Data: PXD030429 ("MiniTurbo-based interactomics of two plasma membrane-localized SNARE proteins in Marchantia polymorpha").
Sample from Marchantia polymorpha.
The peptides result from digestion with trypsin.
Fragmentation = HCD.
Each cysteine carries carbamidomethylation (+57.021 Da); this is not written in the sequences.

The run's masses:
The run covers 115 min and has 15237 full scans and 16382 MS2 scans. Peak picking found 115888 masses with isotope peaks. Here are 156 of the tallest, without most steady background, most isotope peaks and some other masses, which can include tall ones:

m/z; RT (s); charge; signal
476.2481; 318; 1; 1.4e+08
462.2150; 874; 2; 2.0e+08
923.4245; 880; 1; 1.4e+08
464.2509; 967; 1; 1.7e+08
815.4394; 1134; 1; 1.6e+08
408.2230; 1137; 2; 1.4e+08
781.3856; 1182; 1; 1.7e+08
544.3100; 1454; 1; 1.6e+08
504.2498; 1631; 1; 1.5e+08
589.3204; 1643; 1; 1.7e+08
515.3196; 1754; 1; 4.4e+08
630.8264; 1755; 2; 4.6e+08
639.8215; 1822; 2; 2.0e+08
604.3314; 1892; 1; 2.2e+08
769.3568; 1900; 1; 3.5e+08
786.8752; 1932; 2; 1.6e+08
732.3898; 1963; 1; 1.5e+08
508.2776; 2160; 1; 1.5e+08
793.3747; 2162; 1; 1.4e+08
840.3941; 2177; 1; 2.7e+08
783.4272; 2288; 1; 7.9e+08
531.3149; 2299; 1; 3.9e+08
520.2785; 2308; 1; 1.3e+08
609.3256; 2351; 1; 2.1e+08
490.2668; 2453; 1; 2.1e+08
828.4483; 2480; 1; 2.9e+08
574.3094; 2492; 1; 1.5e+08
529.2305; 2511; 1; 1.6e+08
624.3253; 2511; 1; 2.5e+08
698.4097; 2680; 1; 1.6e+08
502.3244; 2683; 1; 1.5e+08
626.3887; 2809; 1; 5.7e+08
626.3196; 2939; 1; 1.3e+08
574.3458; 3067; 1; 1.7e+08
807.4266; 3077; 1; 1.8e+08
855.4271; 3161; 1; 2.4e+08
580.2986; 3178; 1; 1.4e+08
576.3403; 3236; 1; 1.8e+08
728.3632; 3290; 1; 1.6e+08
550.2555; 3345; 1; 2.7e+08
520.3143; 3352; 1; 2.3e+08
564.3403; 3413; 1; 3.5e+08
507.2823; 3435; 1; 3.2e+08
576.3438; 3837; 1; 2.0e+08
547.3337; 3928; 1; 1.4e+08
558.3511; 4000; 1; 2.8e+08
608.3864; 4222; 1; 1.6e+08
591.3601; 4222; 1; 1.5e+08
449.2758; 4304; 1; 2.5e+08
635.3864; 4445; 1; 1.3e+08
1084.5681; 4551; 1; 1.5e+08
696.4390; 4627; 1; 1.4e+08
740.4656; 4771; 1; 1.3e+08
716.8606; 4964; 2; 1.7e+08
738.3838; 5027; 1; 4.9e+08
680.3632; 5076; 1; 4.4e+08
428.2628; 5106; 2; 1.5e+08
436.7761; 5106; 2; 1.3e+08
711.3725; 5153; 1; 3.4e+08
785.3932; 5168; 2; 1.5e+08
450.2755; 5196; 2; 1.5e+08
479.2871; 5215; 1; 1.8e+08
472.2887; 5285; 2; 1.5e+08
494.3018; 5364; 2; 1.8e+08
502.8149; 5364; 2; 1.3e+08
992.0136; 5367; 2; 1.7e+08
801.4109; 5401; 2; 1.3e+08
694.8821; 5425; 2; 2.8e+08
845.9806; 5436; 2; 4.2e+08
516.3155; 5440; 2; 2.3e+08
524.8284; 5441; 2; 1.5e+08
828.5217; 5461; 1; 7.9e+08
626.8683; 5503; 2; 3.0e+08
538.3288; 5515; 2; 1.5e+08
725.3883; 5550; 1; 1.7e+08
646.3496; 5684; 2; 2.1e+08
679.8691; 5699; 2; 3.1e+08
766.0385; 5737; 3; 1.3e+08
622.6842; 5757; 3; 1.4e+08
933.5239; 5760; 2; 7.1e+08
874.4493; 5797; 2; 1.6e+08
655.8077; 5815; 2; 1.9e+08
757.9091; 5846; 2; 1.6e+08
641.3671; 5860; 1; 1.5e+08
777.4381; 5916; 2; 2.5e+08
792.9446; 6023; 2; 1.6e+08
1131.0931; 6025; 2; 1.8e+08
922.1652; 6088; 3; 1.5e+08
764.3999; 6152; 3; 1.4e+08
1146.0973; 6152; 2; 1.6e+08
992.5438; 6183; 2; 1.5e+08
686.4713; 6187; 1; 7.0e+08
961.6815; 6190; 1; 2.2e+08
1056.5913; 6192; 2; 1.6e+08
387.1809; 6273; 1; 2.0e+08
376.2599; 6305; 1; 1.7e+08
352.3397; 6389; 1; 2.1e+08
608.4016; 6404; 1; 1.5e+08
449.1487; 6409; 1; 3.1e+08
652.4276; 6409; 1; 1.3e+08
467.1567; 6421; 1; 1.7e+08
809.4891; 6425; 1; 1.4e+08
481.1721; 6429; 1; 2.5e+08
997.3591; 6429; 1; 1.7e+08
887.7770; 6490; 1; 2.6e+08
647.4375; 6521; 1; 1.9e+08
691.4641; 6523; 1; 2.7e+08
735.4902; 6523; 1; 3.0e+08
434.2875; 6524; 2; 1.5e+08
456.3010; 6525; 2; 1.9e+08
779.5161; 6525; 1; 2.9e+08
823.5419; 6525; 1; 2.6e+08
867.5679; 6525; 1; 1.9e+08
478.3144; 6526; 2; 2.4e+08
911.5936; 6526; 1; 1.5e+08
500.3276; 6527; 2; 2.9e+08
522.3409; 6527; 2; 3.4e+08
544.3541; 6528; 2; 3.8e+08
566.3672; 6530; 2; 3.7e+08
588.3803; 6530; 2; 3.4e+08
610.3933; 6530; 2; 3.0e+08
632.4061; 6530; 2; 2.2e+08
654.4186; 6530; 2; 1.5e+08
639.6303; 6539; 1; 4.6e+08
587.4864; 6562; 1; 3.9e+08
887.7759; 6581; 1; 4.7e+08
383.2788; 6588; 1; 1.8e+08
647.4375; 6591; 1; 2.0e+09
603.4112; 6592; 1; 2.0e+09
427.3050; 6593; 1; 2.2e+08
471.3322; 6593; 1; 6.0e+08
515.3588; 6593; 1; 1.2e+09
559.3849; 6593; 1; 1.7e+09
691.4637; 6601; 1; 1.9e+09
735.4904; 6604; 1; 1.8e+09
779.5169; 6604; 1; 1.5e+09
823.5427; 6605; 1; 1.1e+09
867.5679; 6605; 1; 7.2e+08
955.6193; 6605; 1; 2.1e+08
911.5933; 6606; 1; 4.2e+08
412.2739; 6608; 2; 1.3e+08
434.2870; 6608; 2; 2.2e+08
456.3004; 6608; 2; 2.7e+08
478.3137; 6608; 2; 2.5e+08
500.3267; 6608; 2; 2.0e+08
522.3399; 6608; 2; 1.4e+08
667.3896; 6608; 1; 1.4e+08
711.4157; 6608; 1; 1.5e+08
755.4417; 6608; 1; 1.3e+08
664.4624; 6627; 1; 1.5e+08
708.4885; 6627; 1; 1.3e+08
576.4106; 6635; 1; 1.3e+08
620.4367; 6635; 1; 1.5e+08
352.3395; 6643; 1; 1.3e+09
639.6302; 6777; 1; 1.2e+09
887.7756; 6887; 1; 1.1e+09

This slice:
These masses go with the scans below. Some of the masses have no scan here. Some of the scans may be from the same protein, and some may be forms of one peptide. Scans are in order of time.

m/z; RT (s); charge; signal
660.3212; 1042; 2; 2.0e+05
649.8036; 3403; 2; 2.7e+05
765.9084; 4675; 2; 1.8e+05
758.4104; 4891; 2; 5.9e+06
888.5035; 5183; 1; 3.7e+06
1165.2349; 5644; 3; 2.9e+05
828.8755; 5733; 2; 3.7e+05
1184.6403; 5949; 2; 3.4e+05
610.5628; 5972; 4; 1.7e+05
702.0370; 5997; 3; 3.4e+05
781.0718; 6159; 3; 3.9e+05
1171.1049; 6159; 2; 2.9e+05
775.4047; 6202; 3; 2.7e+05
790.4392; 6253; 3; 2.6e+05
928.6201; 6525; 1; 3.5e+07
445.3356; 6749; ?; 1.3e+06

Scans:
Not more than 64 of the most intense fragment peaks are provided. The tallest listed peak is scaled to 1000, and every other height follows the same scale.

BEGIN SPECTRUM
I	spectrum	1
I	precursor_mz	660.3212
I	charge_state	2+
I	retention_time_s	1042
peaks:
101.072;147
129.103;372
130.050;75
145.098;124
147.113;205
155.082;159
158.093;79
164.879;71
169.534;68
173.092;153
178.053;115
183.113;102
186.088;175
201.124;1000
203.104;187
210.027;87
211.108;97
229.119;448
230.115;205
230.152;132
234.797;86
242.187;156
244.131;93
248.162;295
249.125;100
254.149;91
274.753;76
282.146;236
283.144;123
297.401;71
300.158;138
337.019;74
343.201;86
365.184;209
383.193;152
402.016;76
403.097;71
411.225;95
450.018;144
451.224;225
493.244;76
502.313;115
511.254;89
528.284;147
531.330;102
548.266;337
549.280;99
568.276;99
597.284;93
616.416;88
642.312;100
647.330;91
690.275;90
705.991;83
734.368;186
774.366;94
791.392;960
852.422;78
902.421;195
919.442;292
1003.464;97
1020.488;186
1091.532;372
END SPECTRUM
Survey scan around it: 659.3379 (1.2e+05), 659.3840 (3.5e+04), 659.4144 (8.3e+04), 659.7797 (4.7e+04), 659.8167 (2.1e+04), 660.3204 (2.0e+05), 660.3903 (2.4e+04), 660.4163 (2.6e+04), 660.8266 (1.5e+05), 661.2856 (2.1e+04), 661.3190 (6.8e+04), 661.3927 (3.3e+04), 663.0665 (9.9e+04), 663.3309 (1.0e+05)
Identified fragments:
| m/z | ion |
|---|---|
| 101.072 | immonium Q |
| 129.103 | y_1-H2O |
| 145.098 | AT-CO internal |
| 147.113 | y_1 |
| 155.082 | AT-H2O internal |
| 158.093 | QG-CO internal |
| 173.092 | AT internal |
| 186.088 | QG internal |
| 201.124 | a_2 |
| 211.108 | b_2-H2O |
| 229.119 | b_2 |
| 230.115 | TQ internal |
| 230.152 | y_2-H2O |
| 244.131 | GSV internal |
| 248.162 | y_2 |
| 282.146 | b_3-H2O |
| 300.158 | b_3 |
| 383.193 | b_4-H2O |
| 451.224 | y_9-H2O(2+) |
| 511.254 | b_5-H2O |
| 548.266 | y_5 |
| 568.276 | b_6-H2O |
| 647.330 | y_6 |
| 734.368 | y_7 |
| 774.366 | y_8-NH3 |
| 791.392 | y_8 |
| 902.421 | y_9-NH3 |
| 919.442 | y_9 |
| 1003.464 | y_10-NH3 |
| 1020.488 | y_10 |
| 1091.532 | y_11 |
Peptide matches:
  EVATQGSVGNETK | 90%

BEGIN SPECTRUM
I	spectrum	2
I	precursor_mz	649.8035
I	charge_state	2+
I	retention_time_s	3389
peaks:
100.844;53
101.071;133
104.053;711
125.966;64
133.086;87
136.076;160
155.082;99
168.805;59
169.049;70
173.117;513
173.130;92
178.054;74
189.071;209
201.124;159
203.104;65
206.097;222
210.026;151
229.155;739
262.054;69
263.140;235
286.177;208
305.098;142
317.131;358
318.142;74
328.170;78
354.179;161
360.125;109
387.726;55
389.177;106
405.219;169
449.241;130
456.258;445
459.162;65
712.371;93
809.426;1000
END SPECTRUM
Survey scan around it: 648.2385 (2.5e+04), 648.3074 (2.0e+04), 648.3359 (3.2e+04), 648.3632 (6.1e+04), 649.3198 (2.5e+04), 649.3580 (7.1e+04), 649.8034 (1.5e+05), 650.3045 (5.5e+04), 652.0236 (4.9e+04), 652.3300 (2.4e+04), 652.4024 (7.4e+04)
Identified fragments:
| m/z | ion |
|---|---|
| 101.071 | immonium Q |
| 104.053 | immonium M |
| 305.098 | b_2 |
| 354.179 | QPGA internal |
| 405.219 | y_8(2+) |
| 456.258 | y_4 |
| 712.371 | y_7 |
| 809.426 | y_8 |
Peptide matches:
  [+42.0106]-MMGQPGAQPPSR | 90%

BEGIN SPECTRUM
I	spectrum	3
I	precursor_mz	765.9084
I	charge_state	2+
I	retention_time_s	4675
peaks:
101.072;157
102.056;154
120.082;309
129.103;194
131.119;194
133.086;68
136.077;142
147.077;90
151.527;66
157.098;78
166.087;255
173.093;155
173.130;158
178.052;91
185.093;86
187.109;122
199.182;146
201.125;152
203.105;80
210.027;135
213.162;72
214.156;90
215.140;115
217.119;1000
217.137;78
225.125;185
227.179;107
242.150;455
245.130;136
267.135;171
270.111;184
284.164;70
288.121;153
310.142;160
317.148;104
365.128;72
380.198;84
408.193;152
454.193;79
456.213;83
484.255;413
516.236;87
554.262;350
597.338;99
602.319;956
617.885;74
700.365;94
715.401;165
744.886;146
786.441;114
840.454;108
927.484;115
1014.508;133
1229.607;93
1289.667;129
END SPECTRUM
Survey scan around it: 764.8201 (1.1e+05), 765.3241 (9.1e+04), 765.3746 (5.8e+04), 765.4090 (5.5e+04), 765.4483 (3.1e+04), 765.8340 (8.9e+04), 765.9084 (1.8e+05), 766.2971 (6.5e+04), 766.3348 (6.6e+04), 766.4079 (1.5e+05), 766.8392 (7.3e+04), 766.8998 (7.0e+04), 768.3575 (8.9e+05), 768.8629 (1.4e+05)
Identified fragments:
| m/z | ion |
|---|---|
| 101.072 | immonium Q |
| 102.056 | immonium E |
| 129.103 | y_1-H2O |
| 214.156 | a_2 |
| 225.125 | b_2-NH3 |
| 242.150 | b_2 |
| 456.213 | PTQE internal |
| 602.319 | y_5 |
| 700.365 | y_13-H2O(2+) |
| 715.401 | y_6 |
| 786.441 | y_7 |
| 1289.667 | y_12 |
Peptide matches:
  LQTTDSVAIPTQEK | 90%

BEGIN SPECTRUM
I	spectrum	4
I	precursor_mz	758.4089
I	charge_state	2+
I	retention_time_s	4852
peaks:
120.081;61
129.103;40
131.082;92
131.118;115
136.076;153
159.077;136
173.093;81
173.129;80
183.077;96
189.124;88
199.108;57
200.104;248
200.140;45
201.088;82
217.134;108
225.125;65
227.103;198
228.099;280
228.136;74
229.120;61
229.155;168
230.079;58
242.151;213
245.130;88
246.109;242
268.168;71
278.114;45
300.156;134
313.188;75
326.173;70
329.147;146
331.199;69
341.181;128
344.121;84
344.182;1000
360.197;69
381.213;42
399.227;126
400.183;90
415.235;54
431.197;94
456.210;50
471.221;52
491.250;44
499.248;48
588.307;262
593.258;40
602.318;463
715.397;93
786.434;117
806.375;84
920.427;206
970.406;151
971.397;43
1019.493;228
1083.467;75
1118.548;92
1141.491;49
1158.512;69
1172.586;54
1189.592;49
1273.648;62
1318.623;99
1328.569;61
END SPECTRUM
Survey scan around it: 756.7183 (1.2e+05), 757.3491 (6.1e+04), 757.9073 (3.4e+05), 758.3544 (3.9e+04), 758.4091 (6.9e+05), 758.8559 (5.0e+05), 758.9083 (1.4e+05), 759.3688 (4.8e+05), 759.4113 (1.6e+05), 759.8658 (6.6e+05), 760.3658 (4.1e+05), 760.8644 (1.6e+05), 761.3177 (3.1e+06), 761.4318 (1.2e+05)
Identified fragments:
| m/z | ion |
|---|---|
| 129.103 | y_1-H2O |
| 225.125 | b_2-NH3 |
| 242.151 | b_2 |
| 326.173 | b_3-NH3 |
| 602.318 | y_5 |
| 715.397 | y_6 |
| 786.434 | y_7 |
| 1273.648 | y_12 |
Peptide matches:
  LQTTDAVAIPTQEK isolated at M+1 | 80%

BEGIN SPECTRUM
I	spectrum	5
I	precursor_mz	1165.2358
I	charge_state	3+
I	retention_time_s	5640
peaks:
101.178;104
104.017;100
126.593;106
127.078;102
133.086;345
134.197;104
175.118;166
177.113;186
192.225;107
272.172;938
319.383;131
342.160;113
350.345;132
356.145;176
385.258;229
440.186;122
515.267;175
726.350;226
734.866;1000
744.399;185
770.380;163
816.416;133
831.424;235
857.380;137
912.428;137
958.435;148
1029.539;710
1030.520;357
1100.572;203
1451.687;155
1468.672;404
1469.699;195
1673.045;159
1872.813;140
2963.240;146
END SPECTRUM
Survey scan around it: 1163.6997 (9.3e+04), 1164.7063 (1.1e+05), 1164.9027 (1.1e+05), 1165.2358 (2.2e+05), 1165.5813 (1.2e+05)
Identified fragments:
| m/z | ion |
|---|---|
| 175.118 | y_1 |
| 272.172 | y_2 |
| 356.145 | PEE internal |
| 385.258 | y_3 |
| 440.186 | PGNGN internal |
| 515.267 | y_11(2+) |
| 726.350 | y_16-NH3(2+) |
| 734.866 | y_16(2+) |
| 744.399 | y_8 |
| 770.380 | y_17(2+) |
| 831.424 | y_9 |
| 912.428 | y_20-NH3(2+) |
| 1029.539 | y_11 |
| 1451.687 | b_14 |
Peptide matches:
  LTGSVSSLSYTPEELSSVDAPGNGNPTSGGSSALPR isolated at M+2 | 90%

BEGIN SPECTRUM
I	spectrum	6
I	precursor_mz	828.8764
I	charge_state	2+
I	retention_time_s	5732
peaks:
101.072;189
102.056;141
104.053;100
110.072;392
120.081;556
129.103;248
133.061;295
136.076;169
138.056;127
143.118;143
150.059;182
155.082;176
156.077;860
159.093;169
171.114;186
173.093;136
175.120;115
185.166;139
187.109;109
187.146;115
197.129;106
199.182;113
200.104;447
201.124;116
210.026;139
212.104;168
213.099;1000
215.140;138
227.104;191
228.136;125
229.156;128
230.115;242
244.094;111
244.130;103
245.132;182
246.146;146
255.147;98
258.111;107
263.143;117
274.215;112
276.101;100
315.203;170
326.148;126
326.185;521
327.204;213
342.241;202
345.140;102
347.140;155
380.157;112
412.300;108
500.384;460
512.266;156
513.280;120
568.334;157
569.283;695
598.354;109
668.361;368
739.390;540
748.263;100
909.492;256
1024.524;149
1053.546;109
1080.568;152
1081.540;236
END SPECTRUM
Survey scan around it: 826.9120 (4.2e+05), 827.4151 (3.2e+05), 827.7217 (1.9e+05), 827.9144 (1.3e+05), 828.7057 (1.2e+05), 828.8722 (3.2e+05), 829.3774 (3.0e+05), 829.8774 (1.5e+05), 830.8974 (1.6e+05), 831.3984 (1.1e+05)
Identified fragments:
| m/z | ion |
|---|---|
| 101.072 | a_2 |
| 104.053 | immonium M |
| 110.072 | immonium H |
| 143.118 | GI-CO internal |
| 156.077 | y_1 |
| 159.093 | immonium W |
| 171.114 | GI internal |
| 200.104 | b_3 |
| 213.099 | y_2 |
| 228.136 | AVG internal |
| 276.101 | GAM[+15.9949] internal |
| 326.185 | y_3 |
| 347.140 | b_4 |
| 512.266 | y_4 |
| 569.283 | y_5 |
| 668.361 | y_6 |
| 739.390 | y_7 |
| 748.263 | b_8 |
| 909.492 | y_9 |
| 1024.524 | y_10 |
| 1081.540 | y_11 |
Peptide matches:
  AGAM[+15.9949]DNGDGIAVGWLGH | 99%

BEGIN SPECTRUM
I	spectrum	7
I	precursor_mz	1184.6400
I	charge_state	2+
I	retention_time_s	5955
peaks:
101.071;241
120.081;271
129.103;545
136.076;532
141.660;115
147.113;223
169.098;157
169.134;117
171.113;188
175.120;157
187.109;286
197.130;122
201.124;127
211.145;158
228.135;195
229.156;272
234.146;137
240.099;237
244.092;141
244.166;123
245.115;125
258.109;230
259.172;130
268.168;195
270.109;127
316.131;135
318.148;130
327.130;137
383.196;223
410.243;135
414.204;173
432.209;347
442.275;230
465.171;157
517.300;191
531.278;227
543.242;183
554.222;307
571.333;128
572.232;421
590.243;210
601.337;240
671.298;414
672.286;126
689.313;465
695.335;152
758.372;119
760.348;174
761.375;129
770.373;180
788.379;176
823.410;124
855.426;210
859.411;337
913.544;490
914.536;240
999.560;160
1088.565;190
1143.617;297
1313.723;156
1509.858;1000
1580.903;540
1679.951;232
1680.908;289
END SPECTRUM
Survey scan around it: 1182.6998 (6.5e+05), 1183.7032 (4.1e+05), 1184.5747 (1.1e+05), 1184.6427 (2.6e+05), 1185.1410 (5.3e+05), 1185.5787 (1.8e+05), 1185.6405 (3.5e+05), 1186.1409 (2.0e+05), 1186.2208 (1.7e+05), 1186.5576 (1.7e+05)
Identified fragments:
| m/z | ion |
|---|---|
| 101.071 | immonium Q |
| 129.103 | y_1-H2O |
| 147.113 | y_1 |
| 169.098 | AP internal |
| 169.134 | PV-CO internal |
| 171.113 | AV internal |
| 197.130 | PV internal |
| 201.124 | VT internal |
| 228.135 | VQ internal |
| 234.146 | y_2 |
| 240.099 | b_2-H2O |
| 258.109 | b_2 |
| 268.168 | VAP internal |
| 327.130 | b_3-H2O |
| 572.232 | b_6-H2O |
| 590.243 | b_6 |
| 671.298 | b_7-H2O |
| 672.286 | b_7-NH3 |
| 689.313 | b_7 |
| 770.373 | b_8-H2O |
| 788.379 | b_8 |
| 859.411 | b_9 |
| 913.544 | y_8 |
| 1143.617 | y_10 |
| 1313.723 | y_12 |
| 1509.858 | y_14 |
| 1580.903 | y_15 |
| 1679.951 | y_16 |
Peptide matches:
  EQSSSAVVAPVAVTEPVQELLSK | 90%

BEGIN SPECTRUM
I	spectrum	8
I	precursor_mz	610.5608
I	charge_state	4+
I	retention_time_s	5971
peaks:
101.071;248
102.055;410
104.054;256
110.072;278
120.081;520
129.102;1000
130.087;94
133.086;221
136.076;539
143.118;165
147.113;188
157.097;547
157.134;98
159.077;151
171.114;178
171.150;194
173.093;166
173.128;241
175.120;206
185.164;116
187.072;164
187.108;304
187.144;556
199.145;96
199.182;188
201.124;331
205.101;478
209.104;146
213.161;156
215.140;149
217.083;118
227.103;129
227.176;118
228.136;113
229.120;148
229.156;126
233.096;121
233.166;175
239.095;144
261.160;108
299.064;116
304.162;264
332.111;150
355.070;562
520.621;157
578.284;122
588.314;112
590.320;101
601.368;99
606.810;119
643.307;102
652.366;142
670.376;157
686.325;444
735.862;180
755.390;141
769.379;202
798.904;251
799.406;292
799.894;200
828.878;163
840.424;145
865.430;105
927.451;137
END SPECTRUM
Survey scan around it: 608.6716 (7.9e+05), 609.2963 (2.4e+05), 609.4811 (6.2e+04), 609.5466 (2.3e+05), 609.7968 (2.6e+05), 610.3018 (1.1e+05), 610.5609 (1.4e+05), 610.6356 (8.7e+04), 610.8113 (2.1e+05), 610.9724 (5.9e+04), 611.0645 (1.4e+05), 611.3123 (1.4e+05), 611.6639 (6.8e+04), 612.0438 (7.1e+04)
Identified fragments:
| m/z | ion |
|---|---|
| 102.055 | immonium E |
| 129.102 | y_1-H2O |
| 130.087 | y_1-NH3 |
| 136.076 | immonium Y |
| 147.113 | y_1 |
| 187.144 | a_2 |
| 215.140 | b_2 |
| 332.111 | SED internal |
| 578.284 | y_10(2+) |
| 652.366 | b_6-H2O |
| 670.376 | b_6 |
| 686.325 | y_12(2+) |
| 735.862 | y_13(2+) |
| 769.379 | y_6 |
| 828.878 | y_15(2+) |
| 840.424 | y_7 |
| 927.451 | y_8 |
Peptide matches:
  TIKTPELGEVSEDLSASSEYRK | 90%

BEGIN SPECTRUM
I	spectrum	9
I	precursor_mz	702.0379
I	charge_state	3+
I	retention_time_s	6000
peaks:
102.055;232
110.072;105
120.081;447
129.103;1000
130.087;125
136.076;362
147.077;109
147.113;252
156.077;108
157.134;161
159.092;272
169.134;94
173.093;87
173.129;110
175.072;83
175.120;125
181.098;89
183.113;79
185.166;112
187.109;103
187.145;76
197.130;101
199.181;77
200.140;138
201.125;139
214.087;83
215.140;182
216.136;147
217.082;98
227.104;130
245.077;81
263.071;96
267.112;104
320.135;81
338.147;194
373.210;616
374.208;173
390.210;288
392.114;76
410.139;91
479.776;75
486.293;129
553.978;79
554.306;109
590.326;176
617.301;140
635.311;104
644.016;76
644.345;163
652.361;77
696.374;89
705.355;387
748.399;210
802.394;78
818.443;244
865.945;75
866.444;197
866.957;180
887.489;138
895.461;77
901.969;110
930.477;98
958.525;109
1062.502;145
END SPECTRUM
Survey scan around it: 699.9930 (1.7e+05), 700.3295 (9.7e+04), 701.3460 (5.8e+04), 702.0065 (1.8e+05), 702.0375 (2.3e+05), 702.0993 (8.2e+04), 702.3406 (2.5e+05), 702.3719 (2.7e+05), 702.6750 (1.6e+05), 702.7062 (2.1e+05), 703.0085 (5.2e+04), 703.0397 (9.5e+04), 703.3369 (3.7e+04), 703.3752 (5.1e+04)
Identified fragments:
| m/z | ion |
|---|---|
| 102.055 | immonium E |
| 129.103 | y_1-H2O |
| 130.087 | y_1-NH3 |
| 147.077 | a_2 |
| 147.113 | y_1 |
| 159.092 | immonium W |
| 175.072 | b_2 |
| 187.109 | y_3(2+) |
| 373.210 | y_3 |
| 374.208 | b_4 |
| 479.776 | y_8(2+) |
| 486.293 | y_4 |
| 617.301 | b_6 |
| 644.016 | y_17(3+) |
| 644.345 | y_11(2+) |
| 865.945 | y_15(2+) |
| 866.444 | b_16(2+) |
| 887.489 | y_7 |
| 930.477 | b_9 |
| 958.525 | y_8 |
Peptide matches:
  SSKAENLSLSEAWSKIPEK | 99%
Probably co-isolated: EHAPSIIFM[+15.9949]DEIDSIGSAR [z=3] - y_1 175.120, b_2 267.112, b_3 338.147, y_4 390.210, y_6 590.326, y_7 705.355, b_7 748.399, y_8 818.443, y_10 1062.502

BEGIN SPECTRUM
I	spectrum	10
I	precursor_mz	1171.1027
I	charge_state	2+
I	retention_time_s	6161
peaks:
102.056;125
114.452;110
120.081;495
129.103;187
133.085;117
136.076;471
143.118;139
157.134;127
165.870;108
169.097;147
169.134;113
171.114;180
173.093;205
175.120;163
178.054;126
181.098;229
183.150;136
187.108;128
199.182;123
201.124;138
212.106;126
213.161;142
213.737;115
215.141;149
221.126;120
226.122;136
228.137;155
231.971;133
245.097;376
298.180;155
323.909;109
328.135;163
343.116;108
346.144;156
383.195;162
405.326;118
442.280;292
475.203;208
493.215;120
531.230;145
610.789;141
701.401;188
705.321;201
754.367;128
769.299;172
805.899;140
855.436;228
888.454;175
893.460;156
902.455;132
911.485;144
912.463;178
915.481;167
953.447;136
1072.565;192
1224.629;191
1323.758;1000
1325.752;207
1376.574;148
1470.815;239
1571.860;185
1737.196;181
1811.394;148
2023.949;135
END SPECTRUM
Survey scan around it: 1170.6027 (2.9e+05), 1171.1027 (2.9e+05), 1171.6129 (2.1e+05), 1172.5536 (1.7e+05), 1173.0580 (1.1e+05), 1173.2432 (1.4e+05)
Identified fragments:
| m/z | ion |
|---|---|
| 102.056 | immonium E |
| 120.081 | immonium F |
| 175.120 | y_1 |
| 181.098 | b_2-CH4SO |
| 245.097 | b_2 |
| 328.135 | b_3-H2O |
| 346.144 | b_3 |
| 475.203 | b_4-H2O |
| 493.215 | b_4 |
| 701.401 | y_6 |
| 705.321 | b_6-CH4SO |
| 915.481 | y_8 |
| 953.447 | b_8-CH4SO |
| 1323.758 | y_12 |
| 1470.815 | y_13 |
| 1571.860 | y_14 |
Peptide matches:
  M[+15.9949]PTFFETFPVVLVDEQGIVR isolated at M+1 | 90%

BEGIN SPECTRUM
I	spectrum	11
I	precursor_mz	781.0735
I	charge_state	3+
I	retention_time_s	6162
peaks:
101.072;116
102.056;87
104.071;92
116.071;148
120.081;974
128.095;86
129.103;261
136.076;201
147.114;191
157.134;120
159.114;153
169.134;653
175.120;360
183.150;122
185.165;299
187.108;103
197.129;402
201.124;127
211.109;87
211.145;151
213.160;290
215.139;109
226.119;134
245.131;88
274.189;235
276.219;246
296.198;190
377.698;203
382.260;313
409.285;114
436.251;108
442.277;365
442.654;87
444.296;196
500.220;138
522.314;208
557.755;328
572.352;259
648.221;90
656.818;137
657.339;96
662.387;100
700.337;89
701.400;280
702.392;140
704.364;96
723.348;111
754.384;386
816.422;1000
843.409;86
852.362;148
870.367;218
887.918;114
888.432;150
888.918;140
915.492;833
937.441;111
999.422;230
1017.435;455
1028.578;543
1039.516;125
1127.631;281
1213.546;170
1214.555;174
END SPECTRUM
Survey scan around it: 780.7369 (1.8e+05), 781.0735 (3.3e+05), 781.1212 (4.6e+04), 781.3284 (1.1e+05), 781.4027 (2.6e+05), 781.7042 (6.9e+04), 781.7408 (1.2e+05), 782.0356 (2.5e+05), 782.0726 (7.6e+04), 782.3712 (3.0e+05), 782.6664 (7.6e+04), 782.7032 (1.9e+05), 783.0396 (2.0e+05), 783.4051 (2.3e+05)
Identified fragments:
| m/z | ion |
|---|---|
| 101.072 | immonium Q |
| 102.056 | immonium E |
| 120.081 | immonium F |
| 169.134 | PV-CO internal |
| 175.120 | y_1 |
| 185.165 | VL-CO internal |
| 197.129 | PV internal |
| 213.160 | VL internal |
| 245.131 | FP internal |
| 274.189 | y_2 |
| 296.198 | PVV internal |
| 409.285 | PVVL internal |
| 444.296 | y_4 |
| 572.352 | y_5 |
| 662.387 | y_12(2+) |
| 701.400 | y_6 |
| 816.422 | y_7 |
| 852.362 | b_7-H2O |
| 870.367 | b_7 |
| 915.492 | y_8 |
| 999.422 | b_8-H2O |
| 1017.435 | b_8 |
| 1028.578 | y_9 |
| 1127.631 | y_10 |
| 1213.546 | b_10 |
| 1214.555 | b_10 isotope |
Peptide matches:
  M[+15.9949]PTFFETFPVVLVDEQGIVR isolated at M+1 | 99%

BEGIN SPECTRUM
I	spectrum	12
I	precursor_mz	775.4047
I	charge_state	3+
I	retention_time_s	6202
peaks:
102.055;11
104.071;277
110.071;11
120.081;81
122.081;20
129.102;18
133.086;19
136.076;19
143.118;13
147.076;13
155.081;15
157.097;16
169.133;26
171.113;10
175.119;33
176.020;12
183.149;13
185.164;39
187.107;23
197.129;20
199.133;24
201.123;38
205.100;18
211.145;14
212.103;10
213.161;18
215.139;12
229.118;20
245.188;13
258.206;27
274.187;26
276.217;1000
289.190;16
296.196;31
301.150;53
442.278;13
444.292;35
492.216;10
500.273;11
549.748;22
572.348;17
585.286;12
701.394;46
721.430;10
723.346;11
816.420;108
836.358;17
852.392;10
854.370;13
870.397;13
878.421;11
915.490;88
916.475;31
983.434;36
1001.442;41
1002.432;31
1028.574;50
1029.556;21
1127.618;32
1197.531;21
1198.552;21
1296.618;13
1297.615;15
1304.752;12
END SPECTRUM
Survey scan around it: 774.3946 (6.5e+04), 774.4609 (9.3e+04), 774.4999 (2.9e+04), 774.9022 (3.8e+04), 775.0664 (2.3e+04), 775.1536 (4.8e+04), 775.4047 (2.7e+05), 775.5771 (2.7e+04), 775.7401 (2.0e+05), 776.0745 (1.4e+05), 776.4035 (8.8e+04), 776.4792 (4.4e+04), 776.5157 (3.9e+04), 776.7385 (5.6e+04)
Identified fragments:
| m/z | ion |
|---|---|
| 102.055 | immonium E |
| 120.081 | immonium F |
| 175.119 | y_1 |
| 274.187 | y_2 |
| 296.196 | PVV internal |
| 444.292 | y_4 |
| 572.348 | y_5 |
| 701.394 | y_6 |
| 816.420 | y_7 |
| 836.358 | b_7-H2O |
| 854.370 | b_7 |
| 915.490 | y_8 |
| 983.434 | b_8-H2O |
| 1001.442 | b_8 |
| 1028.574 | y_9 |
| 1296.618 | b_11 |
| 1297.615 | b_11 isotope |
Peptide matches:
  MPTFFETFPVVLVDEQGIVR | 99%

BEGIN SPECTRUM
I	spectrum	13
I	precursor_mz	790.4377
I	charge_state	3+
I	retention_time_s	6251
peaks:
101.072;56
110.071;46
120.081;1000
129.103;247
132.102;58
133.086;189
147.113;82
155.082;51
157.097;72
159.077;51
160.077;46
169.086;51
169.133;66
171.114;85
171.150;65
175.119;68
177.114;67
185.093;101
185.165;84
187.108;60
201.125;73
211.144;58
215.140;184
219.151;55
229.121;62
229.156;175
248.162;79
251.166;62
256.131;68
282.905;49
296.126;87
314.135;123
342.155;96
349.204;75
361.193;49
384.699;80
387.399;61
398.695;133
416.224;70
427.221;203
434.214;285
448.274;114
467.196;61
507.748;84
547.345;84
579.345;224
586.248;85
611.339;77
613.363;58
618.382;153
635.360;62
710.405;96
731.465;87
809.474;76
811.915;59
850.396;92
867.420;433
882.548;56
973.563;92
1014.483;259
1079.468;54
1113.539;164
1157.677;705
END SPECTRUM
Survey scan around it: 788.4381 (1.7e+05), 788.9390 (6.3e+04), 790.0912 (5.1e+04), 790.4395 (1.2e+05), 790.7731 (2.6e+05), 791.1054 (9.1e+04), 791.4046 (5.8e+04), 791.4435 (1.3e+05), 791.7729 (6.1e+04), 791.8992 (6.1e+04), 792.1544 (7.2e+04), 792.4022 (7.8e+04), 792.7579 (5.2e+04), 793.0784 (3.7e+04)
Identified fragments:
| m/z | ion |
|---|---|
| 120.081 | immonium F |
| 129.103 | y_1-H2O |
| 147.113 | y_1 |
| 157.097 | a_2 |
| 171.114 | AV internal |
| 185.093 | b_2 |
| 201.125 | VT internal |
| 211.144 | PL internal |
| 248.162 | y_2 |
| 256.131 | b_3 |
| 296.126 | PSE-H2O internal |
| 314.135 | PSE internal |
| 349.204 | y_3 |
| 427.221 | PSEL internal |
| 448.274 | y_4 |
| 547.345 | y_5 |
| 579.345 | y_11(2+) |
| 586.248 | b_6 |
| 611.339 | PSELIA internal |
| 618.382 | y_6 |
| 731.465 | y_7 |
| 850.396 | b_9-NH3 |
| 867.420 | b_9 |
| 1014.483 | b_10 |
| 1113.539 | b_11 |
| 1157.677 | y_11 |
Peptide matches:
  SPAESNPLAFVVPSELIAVVTTK | 98%

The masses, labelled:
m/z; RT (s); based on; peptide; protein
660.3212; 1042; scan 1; EVATQGSVGNETK; C2H2-type domain-containing protein (A0A176WEI8)
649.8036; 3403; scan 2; [+42.0106]-MMGQPGAQPPSR; C2H2-type domain-containing protein (A0A176WEI8)
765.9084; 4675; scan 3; LQTTDSVAIPTQEK; C2H2-type domain-containing protein (A0A176WEI8)
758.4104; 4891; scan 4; LQTTDAVAIPTQEK isolated at M+1 (uncertain); C2H2-type domain-containing protein (A0A176WEI8), if the peptide is right
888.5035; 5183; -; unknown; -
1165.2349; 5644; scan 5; LTGSVSSLSYTPEELSSVDAPGNGNPTSGGSSALPR isolated at M+2; C2H2-type domain-containing protein (A0A176WEI8)
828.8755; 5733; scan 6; AGAM[+15.9949]DNGDGIAVGWLGH; psbB
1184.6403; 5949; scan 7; EQSSSAVVAPVAVTEPVQELLSK; C2H2-type domain-containing protein (A0A176WEI8)
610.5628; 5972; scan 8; TIKTPELGEVSEDLSASSEYRK; C2H2-type domain-containing protein (A0A176WEI8)
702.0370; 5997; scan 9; SSKAENLSLSEAWSKIPEK; psbB
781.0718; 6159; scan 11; M[+15.9949]PTFFETFPVVLVDEQGIVR isolated at M+1; psbB
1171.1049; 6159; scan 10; M[+15.9949]PTFFETFPVVLVDEQGIVR isolated at M+1; psbB
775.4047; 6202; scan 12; MPTFFETFPVVLVDEQGIVR; psbB
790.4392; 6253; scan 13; SPAESNPLAFVVPSELIAVVTTK; Peptidoglycan binding-like domain-containing protein (A0AAF6B1D9)
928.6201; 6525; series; probably an ethoxylated polymer, in a series with steps of C2H4O; -
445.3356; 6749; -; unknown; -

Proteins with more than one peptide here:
- Scans 1, 2, 3, 5, 7 and 8: 6 peptides of C2H2-type domain-containing protein (AXG93_2294s1380, A0A176WEI8). These scans cover residues 1-12, 27-62, 530-551, 572-584, 638-651 and 880-902 of its 1153 residues. Scan 4 may belong here too.
- Scans 6, 9, 10, 11 and 12: 3 peptides of Photosystem II CP47 reaction center protein (psbB, P06412). These scans cover residues 290-308, 327-343 and 359-378 of its 508 residues.